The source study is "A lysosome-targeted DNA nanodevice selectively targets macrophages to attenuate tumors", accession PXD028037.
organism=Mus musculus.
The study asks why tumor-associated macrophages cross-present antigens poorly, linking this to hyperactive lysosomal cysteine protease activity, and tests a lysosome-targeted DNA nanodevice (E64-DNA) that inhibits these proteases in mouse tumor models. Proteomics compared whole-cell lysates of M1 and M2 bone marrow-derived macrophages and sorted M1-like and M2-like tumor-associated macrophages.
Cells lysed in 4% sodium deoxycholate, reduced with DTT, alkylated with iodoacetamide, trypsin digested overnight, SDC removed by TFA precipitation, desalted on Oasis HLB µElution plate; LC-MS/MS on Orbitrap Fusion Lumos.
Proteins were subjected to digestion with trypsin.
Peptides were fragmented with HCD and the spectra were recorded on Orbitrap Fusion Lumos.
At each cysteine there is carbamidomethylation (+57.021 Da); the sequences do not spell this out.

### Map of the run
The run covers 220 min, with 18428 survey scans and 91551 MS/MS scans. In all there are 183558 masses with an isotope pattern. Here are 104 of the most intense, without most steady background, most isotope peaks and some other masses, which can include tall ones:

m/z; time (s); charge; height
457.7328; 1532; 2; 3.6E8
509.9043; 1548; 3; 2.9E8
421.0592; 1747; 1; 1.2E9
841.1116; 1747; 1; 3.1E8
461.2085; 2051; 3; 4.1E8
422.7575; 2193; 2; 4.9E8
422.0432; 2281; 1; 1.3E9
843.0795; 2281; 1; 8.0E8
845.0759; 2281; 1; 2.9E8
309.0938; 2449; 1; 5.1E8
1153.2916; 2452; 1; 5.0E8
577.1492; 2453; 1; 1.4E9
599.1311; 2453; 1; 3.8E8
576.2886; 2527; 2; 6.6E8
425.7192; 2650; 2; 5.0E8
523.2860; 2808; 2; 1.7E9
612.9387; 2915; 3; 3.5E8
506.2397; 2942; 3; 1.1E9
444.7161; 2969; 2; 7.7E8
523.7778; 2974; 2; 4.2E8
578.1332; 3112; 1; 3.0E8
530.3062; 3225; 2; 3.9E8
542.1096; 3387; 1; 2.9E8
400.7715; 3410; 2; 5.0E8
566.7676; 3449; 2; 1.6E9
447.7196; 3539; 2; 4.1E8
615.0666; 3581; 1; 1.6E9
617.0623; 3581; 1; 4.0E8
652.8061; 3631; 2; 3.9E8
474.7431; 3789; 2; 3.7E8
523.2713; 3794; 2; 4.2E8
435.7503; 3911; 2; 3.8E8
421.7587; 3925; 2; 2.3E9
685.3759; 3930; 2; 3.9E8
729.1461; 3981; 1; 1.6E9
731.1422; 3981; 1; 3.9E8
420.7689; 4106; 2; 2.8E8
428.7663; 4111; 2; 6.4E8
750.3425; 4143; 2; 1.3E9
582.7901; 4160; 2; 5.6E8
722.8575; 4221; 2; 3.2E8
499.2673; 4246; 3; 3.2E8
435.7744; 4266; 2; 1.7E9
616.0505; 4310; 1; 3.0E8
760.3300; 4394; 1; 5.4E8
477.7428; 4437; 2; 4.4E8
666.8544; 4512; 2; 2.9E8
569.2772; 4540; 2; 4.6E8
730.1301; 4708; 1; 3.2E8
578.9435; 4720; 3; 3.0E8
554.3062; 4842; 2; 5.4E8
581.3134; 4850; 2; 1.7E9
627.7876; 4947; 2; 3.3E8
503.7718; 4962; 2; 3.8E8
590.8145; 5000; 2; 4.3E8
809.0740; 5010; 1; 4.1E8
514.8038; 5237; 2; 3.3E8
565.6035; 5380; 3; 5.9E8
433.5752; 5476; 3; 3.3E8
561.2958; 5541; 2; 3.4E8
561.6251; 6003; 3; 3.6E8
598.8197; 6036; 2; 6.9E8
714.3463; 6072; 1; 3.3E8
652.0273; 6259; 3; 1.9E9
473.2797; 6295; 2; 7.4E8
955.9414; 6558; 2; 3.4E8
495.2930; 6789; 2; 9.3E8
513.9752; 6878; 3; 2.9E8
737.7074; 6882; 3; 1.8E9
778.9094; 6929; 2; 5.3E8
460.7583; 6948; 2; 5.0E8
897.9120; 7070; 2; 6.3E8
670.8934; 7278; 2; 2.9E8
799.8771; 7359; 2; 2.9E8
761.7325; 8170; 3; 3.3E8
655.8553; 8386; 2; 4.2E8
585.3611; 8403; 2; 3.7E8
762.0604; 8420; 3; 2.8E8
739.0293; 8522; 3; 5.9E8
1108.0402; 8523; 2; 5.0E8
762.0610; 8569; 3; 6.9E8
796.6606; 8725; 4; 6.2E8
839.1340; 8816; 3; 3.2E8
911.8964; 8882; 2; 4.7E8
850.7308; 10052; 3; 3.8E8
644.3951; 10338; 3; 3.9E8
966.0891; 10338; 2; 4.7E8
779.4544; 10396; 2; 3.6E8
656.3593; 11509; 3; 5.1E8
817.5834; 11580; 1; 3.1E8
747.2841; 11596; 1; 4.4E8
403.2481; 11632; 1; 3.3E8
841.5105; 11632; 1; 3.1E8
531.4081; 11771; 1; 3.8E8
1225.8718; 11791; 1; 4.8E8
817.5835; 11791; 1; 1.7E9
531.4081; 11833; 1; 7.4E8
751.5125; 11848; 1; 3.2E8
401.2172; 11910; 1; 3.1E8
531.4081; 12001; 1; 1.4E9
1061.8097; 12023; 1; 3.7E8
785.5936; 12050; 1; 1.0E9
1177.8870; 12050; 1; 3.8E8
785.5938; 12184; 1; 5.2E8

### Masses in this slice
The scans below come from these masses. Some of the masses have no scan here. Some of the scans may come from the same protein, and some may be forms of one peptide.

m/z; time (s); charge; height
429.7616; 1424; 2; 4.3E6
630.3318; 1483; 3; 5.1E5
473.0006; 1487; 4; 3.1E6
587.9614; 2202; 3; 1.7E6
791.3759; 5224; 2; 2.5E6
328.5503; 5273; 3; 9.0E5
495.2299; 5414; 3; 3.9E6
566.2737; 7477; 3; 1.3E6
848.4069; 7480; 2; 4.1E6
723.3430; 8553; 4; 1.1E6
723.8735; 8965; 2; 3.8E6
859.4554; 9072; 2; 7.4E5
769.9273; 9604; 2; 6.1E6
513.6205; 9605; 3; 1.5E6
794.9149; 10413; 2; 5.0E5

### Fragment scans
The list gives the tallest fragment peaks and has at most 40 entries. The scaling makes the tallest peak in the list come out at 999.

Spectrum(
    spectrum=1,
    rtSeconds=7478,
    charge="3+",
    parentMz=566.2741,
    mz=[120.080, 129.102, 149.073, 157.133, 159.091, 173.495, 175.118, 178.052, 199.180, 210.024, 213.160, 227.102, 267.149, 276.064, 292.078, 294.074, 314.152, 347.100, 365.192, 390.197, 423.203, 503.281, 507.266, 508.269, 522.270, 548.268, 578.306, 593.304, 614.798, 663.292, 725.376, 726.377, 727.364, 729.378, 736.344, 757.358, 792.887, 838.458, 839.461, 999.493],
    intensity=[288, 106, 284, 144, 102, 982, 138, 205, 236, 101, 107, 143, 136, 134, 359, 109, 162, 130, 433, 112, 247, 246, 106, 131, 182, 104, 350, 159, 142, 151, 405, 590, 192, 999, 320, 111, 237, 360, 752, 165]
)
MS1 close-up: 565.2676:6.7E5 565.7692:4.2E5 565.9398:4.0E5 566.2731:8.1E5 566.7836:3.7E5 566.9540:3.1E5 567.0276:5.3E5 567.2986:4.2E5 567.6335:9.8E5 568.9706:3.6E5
First choice: FFQVACDVPELQDK at M+1
Conf.: 0.90
Annotated peaks:
m/z 120.080: F immonium
m/z 129.102: y(1)-18
m/z 267.149: a(2)
m/z 347.100: internal-ACD
m/z 365.192: y(6)(2+)
m/z 390.197: y(3)
m/z 423.203: b(3)
m/z 503.281: y(4)
m/z 522.270: b(4)
m/z 593.304: b(5)
m/z 729.378: y(6)

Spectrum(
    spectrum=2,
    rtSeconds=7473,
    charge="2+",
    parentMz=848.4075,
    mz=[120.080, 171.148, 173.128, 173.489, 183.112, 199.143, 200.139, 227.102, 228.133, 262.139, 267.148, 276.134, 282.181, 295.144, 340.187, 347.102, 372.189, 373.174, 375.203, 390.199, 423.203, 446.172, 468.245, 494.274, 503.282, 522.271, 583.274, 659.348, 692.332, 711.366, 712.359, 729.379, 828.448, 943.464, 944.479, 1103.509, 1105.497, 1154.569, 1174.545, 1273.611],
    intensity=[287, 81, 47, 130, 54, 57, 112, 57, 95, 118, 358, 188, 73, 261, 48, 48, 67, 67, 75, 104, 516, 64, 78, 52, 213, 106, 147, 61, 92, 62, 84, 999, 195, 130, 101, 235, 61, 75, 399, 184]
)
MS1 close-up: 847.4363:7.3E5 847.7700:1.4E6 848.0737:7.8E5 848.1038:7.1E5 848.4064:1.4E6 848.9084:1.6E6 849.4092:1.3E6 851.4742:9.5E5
First choice: FFQVACDVPELQDK
Conf.: 0.99
Annotated peaks:
m/z 120.080: F immonium
m/z 200.139: internal-QV-28
m/z 227.102: internal-PE
m/z 228.133: internal-QV
m/z 262.139: y(2)
m/z 267.148: a(2)
m/z 276.134: internal-FQ
m/z 295.144: b(2)
m/z 340.187: internal-PEL
m/z 347.102: internal-ACD
m/z 372.189: y(3)-18
m/z 373.174: y(3)-17
m/z 375.203: internal-FQV
m/z 390.199: y(3)
m/z 423.203: b(3)
m/z 446.172: internal-VACD
m/z 468.245: internal-PELQ
m/z 494.274: a(4)
m/z 503.282: y(4)
m/z 522.271: b(4)
m/z 583.274: internal-PELQD
m/z 692.332: y(12)-18(2+)
m/z 711.366: y(6)-18
m/z 712.359: y(6)-17
m/z 729.379: y(6)
m/z 828.448: y(7)
m/z 943.464: y(8)
m/z 1103.509: y(9)
m/z 1174.545: y(10)
m/z 1273.611: y(11)

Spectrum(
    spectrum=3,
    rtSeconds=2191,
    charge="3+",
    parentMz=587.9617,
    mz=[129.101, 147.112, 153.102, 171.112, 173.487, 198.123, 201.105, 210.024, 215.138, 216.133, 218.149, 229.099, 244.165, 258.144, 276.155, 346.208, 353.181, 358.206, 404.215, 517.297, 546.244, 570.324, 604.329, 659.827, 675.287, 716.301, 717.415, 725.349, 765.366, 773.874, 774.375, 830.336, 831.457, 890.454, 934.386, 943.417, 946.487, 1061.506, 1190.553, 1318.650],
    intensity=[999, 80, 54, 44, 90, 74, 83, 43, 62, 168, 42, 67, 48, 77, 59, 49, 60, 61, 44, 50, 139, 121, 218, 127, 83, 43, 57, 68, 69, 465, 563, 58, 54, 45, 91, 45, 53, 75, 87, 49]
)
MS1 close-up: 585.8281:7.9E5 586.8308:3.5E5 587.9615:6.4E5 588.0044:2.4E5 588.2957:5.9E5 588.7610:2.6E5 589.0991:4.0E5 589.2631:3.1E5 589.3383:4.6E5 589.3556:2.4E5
First choice: SKPMKEDN[Deamidated]NLSLQEK
Conf.: 0.90
Other possibilities: SKPMKEDNN[Deamidated]LSLQEK [0.10]
Annotated peaks under the best match:
m/z 129.101: y(1)-18
m/z 147.112: y(1)
m/z 198.123: b(2)-18
m/z 216.133: b(2)
m/z 258.144: y(2)-18
m/z 276.155: y(2)
m/z 404.215: y(3)
m/z 517.297: y(4)
m/z 604.329: y(5)
m/z 659.827: y(11)(2+)
m/z 717.415: y(6)
m/z 725.349: y(12)(2+)
m/z 765.366: y(13)-17(2+)
m/z 773.874: y(13)(2+)
m/z 774.375: y(13)(2+) M+1
m/z 831.457: y(7)
m/z 946.487: y(8)
m/z 1061.506: y(9)
m/z 1190.553: y(10)
m/z 1318.650: y(11)

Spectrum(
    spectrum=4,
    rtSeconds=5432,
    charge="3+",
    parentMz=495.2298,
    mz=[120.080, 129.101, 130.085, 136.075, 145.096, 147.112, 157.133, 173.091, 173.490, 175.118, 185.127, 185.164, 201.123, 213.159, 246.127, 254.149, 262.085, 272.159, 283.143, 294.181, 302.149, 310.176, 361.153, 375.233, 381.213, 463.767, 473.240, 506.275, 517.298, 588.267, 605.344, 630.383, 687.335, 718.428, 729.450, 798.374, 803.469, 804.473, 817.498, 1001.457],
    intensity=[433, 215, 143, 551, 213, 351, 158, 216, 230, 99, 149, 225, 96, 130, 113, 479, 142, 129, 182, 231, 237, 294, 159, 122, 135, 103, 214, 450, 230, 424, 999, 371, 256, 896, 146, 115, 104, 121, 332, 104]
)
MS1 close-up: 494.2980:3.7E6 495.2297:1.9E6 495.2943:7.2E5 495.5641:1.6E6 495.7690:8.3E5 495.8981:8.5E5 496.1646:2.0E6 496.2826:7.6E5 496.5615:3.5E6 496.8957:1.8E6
First choice: ATFYGEQVDYYK
Conf.: 0.99
Annotated peaks:
m/z 120.080: F immonium
m/z 129.101: y(1)-18
m/z 130.085: y(1)-17
m/z 136.075: Y immonium
m/z 145.096: a(2)
m/z 147.112: y(1)
m/z 173.091: b(2)
m/z 302.149: b(3)-18
m/z 310.176: y(2)
m/z 473.240: y(3)
m/z 588.267: y(4)
m/z 687.335: y(5)
m/z 798.374: y(6)-17
m/z 1001.457: y(8)

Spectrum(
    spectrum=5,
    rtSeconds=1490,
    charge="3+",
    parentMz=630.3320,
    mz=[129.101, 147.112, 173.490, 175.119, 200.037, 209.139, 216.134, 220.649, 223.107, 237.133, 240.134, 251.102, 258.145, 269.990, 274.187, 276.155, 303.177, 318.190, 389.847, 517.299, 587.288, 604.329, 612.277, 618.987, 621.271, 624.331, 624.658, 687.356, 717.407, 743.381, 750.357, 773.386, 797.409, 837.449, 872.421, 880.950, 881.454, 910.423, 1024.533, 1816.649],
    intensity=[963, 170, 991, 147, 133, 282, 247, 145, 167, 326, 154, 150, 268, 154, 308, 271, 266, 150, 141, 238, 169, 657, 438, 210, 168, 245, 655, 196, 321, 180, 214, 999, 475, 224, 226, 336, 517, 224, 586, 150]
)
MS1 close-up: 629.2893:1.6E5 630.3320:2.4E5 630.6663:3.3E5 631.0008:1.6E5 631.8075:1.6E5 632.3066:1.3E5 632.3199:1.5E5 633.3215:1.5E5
Relative to scan 3, the neutral mass is about 127.11 Da heavier. Shared peaks include that scan's y(1), y(2), y(4), y(5) and y(6).
First choice: KSKPMKEDNNLSLQEK
Conf.: 0.99
Annotated peaks:
m/z 129.101: y(1)-18
m/z 147.112: y(1)
m/z 216.134: b(2)
m/z 258.145: y(2)-18
m/z 276.155: y(2)
m/z 517.299: y(4)
m/z 604.329: y(5)
m/z 624.331: parent-18(3+)
m/z 624.658: parent-17(3+)
m/z 717.407: y(6)
m/z 743.381: b(13)(2+)
m/z 773.386: y(13)(2+)
m/z 872.421: y(15)-17(2+)
m/z 880.950: y(15)(2+)
m/z 881.454: y(15)(2+) M+1

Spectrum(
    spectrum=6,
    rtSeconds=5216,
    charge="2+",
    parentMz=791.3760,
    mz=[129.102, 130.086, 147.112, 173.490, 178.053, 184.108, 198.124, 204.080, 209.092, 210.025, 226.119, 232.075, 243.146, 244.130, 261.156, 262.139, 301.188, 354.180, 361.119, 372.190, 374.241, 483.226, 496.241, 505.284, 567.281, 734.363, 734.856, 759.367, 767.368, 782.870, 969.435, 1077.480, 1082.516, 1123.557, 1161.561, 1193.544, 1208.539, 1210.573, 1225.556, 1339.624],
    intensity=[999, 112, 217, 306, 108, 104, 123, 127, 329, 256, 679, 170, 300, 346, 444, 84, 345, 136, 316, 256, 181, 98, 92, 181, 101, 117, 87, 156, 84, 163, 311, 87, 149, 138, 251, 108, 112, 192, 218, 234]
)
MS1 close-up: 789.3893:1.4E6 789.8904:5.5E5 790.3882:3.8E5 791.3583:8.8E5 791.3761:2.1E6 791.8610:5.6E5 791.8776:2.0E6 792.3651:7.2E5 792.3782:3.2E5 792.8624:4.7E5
First choice: NKEQLSDMMMINK
Conf.: 0.99
Annotated peaks:
m/z 129.102: y(1)-18
m/z 130.086: y(1)-17
m/z 147.112: y(1)
m/z 226.119: b(2)-17
m/z 243.146: b(2)
m/z 244.130: y(2)-17
m/z 261.156: y(2)
m/z 354.180: b(3)-18
m/z 372.190: b(3)
m/z 374.241: y(3)
m/z 483.226: b(4)-17
m/z 505.284: y(4)
m/z 734.363: y(12)(2+)
m/z 767.368: y(6)
m/z 782.870: parent-17(2+)
m/z 969.435: y(8)
m/z 1077.480: b(9)
m/z 1082.516: y(9)
m/z 1193.544: y(10)-17
m/z 1208.539: b(10)
m/z 1210.573: y(10)
m/z 1339.624: y(11)

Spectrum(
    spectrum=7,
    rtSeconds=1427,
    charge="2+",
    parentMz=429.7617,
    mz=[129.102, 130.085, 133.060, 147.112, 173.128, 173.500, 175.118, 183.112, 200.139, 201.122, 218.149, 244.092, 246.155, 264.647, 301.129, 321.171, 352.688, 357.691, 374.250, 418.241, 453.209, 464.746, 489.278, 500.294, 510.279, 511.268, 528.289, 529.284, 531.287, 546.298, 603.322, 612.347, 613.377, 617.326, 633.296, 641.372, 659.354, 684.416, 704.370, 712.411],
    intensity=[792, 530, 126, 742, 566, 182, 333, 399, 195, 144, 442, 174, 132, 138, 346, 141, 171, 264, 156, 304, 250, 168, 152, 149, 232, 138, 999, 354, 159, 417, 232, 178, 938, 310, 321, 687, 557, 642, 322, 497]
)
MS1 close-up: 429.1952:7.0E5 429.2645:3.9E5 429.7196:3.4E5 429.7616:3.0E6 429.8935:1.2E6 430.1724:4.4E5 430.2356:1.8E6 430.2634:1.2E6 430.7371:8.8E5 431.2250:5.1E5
First choice: RNLGSIAK
Conf.: 0.90
Annotated peaks:
m/z 129.102: y(1)-18
m/z 130.085: y(1)-17
m/z 147.112: y(1)
m/z 200.139: y(2)-18
m/z 201.122: y(2)-17
m/z 218.149: y(2)
m/z 264.647: b(5)(2+)
m/z 500.294: a(5)
m/z 510.279: b(5)-18
m/z 511.268: b(5)-17
m/z 528.289: b(5)
m/z 613.377: a(6)
m/z 641.372: b(6)
m/z 684.416: a(7)
m/z 712.411: b(7)

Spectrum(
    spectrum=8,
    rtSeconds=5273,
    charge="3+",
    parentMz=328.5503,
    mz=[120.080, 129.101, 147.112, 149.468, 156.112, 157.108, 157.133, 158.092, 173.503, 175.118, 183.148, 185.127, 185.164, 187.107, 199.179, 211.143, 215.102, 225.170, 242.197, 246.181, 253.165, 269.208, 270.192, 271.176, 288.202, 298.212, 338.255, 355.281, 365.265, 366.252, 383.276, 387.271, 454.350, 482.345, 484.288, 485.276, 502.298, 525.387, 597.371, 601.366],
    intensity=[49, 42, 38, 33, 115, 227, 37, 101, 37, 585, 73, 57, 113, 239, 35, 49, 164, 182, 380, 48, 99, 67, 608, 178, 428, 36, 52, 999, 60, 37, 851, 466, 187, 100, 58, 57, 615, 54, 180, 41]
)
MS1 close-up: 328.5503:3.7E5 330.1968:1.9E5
First choice: RLIVDVIR
Conf.: 0.99
Annotated peaks:
m/z 157.108: y(1)-18
m/z 158.092: y(1)-17
m/z 175.118: y(1)
m/z 187.107: internal-VD-28
m/z 215.102: internal-VD
m/z 242.197: a(2)
m/z 253.165: b(2)-17
m/z 270.192: b(2)
m/z 271.176: y(2)-17
m/z 288.202: y(2)
m/z 355.281: a(3)
m/z 365.265: b(3)-18
m/z 366.252: b(3)-17
m/z 383.276: b(3)
m/z 387.271: y(3)
m/z 454.350: a(4)
m/z 482.345: b(4)
m/z 484.288: y(4)-18
m/z 485.276: y(4)-17
m/z 502.298: y(4)
m/z 597.371: b(5)
m/z 601.366: y(5)

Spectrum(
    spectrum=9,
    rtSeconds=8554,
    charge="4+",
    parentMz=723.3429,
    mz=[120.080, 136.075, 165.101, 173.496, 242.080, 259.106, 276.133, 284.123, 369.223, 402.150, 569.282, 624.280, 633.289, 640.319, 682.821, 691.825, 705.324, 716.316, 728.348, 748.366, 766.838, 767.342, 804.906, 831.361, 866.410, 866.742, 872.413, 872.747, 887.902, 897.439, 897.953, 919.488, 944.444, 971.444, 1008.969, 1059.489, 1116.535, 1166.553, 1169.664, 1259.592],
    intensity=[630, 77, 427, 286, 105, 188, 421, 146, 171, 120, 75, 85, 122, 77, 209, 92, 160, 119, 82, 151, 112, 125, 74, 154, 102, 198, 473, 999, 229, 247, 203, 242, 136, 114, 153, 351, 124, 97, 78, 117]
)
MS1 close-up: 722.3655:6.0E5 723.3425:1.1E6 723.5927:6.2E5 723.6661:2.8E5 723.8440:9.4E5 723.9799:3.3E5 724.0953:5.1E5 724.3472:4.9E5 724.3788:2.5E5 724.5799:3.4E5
First choice: FQPGETLTEILETPATNEQEAEHQR with a sodium ion in place of a proton (+21.982 Da) (unlocalised)
Conf.: 0.40
Other possibilities: other [0.60]
Annotated peaks:
m/z 120.080: F immonium
m/z 259.106: b(2)-17
m/z 276.133: b(2)
m/z 284.123: internal-PGE
m/z 569.282: y(4)
m/z 640.319: y(5)
m/z 705.324: y(12)(2+)
m/z 831.361: y(14)(2+)
m/z 872.413: y(23)(3+)
m/z 872.747: y(23)(3+) M+1
m/z 887.902: y(15)(2+)
m/z 944.444: y(16)(2+)
m/z 1008.969: y(17)(2+)
m/z 1059.489: y(18)(2+)
m/z 1166.553: y(20)(2+)
m/z 1259.592: y(22)(2+)

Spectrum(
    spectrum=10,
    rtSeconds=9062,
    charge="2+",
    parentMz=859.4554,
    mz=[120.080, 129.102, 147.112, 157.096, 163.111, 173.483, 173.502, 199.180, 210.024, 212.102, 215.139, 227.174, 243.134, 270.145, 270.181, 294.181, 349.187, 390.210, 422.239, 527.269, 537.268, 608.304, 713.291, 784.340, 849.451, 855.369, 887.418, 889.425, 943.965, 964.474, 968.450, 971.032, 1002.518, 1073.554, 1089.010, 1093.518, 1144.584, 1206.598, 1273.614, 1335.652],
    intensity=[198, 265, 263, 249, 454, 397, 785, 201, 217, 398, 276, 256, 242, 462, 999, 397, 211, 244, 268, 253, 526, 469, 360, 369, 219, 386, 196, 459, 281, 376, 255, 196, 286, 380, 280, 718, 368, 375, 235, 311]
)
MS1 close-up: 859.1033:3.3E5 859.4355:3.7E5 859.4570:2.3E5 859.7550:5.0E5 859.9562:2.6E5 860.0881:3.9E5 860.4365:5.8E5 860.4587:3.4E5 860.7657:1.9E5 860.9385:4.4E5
First choice: GVLLEIEDLQAN[Deamidated]QFK
Conf.: 0.98
Annotated peaks:
m/z 120.080: F immonium
m/z 129.102: a(2)
m/z 147.112: y(1)
m/z 157.096: b(2)
m/z 199.180: internal-LL-28
m/z 215.139: internal-LE-28
m/z 227.174: internal-LL
m/z 243.134: internal-LE
m/z 270.181: b(3)
m/z 294.181: y(2)
m/z 422.239: y(3)
m/z 537.268: y(4)
m/z 608.304: y(5)
m/z 849.451: y(7)
m/z 964.474: y(8)
m/z 1093.518: y(9)
m/z 1206.598: y(10)
m/z 1335.652: y(11)

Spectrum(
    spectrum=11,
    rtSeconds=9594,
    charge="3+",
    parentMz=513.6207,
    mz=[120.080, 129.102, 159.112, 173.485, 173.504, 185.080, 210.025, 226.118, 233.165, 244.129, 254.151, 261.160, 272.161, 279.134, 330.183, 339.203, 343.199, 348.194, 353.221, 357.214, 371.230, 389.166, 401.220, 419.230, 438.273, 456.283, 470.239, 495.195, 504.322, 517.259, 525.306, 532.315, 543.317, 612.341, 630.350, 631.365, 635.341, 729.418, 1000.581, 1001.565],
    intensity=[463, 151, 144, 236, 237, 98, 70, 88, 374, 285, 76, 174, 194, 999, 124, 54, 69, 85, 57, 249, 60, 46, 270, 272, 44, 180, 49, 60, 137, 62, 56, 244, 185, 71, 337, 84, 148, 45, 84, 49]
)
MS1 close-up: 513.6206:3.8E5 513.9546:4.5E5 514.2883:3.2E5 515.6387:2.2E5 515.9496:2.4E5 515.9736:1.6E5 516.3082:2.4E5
First choice: FLSAIVSSVDKIPY
Conf.: 0.90
Annotated peaks:
m/z 120.080: F immonium
m/z 233.165: a(2)
m/z 244.129: internal-DK
m/z 254.151: internal-LSA-18
m/z 261.160: b(2)
m/z 272.161: internal-LSA
m/z 279.134: y(2)
m/z 330.183: b(3)-18
m/z 343.199: internal-VDK
m/z 348.194: b(3)
m/z 357.214: internal-DKI
m/z 371.230: internal-SAIV
m/z 389.166: internal-SSVD
m/z 401.220: b(4)-18
m/z 419.230: b(4)
m/z 456.283: internal-VDKI
m/z 504.322: a(5)
m/z 532.315: b(5)
m/z 635.341: y(5)

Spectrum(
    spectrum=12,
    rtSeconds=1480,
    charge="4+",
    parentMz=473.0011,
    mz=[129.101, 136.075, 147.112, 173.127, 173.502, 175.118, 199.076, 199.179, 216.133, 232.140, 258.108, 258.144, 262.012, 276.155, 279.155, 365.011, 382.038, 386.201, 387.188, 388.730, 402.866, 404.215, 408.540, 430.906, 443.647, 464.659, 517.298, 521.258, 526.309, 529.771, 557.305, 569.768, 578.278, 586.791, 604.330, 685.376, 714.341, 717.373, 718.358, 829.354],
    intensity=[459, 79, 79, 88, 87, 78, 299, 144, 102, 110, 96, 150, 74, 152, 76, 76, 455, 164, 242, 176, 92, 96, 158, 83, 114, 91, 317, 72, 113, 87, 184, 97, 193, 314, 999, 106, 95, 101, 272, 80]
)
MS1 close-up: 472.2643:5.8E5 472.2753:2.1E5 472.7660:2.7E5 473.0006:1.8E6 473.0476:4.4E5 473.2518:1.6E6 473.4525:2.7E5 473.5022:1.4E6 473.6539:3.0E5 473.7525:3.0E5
Same neutral mass as scan 5, at another charge and at about the same time. The peaks in common include scan 5's b(2), y(1), y(2), y(4) and y(5).
First choice: KSKPMKEDNNLSLQEK
Conf.: 0.99
Annotated peaks:
m/z 129.101: y(1)-18
m/z 147.112: y(1)
m/z 216.133: b(2)
m/z 258.108: internal-QE
m/z 258.144: y(2)-18
m/z 276.155: y(2)
m/z 386.201: y(3)-18
m/z 387.188: y(3)-17
m/z 404.215: y(3)
m/z 517.298: y(4)
m/z 521.258: b(9)-17(2+)
m/z 529.771: b(9)(2+)
m/z 578.278: b(10)-17(2+)
m/z 586.791: b(10)(2+)
m/z 604.330: y(5)

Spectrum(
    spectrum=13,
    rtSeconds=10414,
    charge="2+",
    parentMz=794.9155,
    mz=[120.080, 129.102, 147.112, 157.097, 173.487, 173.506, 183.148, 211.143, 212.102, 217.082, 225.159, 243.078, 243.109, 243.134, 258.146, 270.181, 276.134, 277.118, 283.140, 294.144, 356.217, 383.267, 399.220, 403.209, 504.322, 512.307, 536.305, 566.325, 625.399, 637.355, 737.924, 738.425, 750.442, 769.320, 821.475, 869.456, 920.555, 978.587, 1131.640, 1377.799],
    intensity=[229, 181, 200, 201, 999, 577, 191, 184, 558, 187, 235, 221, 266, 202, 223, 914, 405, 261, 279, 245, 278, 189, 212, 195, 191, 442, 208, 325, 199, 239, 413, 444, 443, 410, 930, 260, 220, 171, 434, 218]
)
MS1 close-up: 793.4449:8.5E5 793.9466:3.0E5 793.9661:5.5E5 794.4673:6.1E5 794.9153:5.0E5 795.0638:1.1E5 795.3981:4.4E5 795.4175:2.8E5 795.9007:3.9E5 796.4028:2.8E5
First choice: GVLLEIEDLQANQF
Conf.: 0.99
Annotated peaks:
m/z 120.080: F immonium
m/z 129.102: a(2)
m/z 157.097: b(2)
m/z 270.181: b(3)
m/z 276.134: y(2)-18
m/z 277.118: y(2)-17
m/z 294.144: y(2)
m/z 356.217: internal-LLE
m/z 383.267: b(4)
m/z 512.307: b(5)
m/z 625.399: b(6)
m/z 869.456: b(8)

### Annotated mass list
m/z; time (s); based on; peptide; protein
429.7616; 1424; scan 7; RNLGSIAK; Iqgap1
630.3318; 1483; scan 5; KSKPMKEDNNLSLQEK; Iqgap1
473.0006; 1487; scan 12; KSKPMKEDNNLSLQEK; Iqgap1
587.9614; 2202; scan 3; SKPMKEDN[Deamidated]NLSLQEK (site uncertain); Iqgap1
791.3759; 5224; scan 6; NKEQLSDMMMINK; Iqgap1
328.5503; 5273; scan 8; RLIVDVIR; Iqgap1
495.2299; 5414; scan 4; ATFYGEQVDYYK; Iqgap1
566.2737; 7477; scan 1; FFQVACDVPELQDK at M+1; Iqgap1
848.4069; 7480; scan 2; FFQVACDVPELQDK; Iqgap1
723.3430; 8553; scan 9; FQPGETLTEILETPATNEQEAEHQR with a sodium ion in place of a proton (+21.982 Da) (unlocalised) (only a guess); Iqgap1, if the peptide is right
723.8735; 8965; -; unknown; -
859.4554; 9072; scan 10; GVLLEIEDLQAN[Deamidated]QFK; Iqgap1
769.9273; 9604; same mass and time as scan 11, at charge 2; FLSAIVSSVDKIPY; Iqgap1
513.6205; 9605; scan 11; FLSAIVSSVDKIPY; Iqgap1
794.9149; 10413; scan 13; GVLLEIEDLQANQF; Iqgap1

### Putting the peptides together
- Scans 1, 2, 3, 4, 5, 6, 7, 8, 10, 11, 12 and 13: 10 peptides of Ras GTPase-activating-like protein IQGAP1 (Iqgap1, Q9JKF1). These scans cover residues 941-953, 1145-1158, 1223-1230, 1265-1278, 1390-1397, 1440-1455, 1517-1528 and 1572-1586 of its 1657 residues. Scan 9 may belong here too.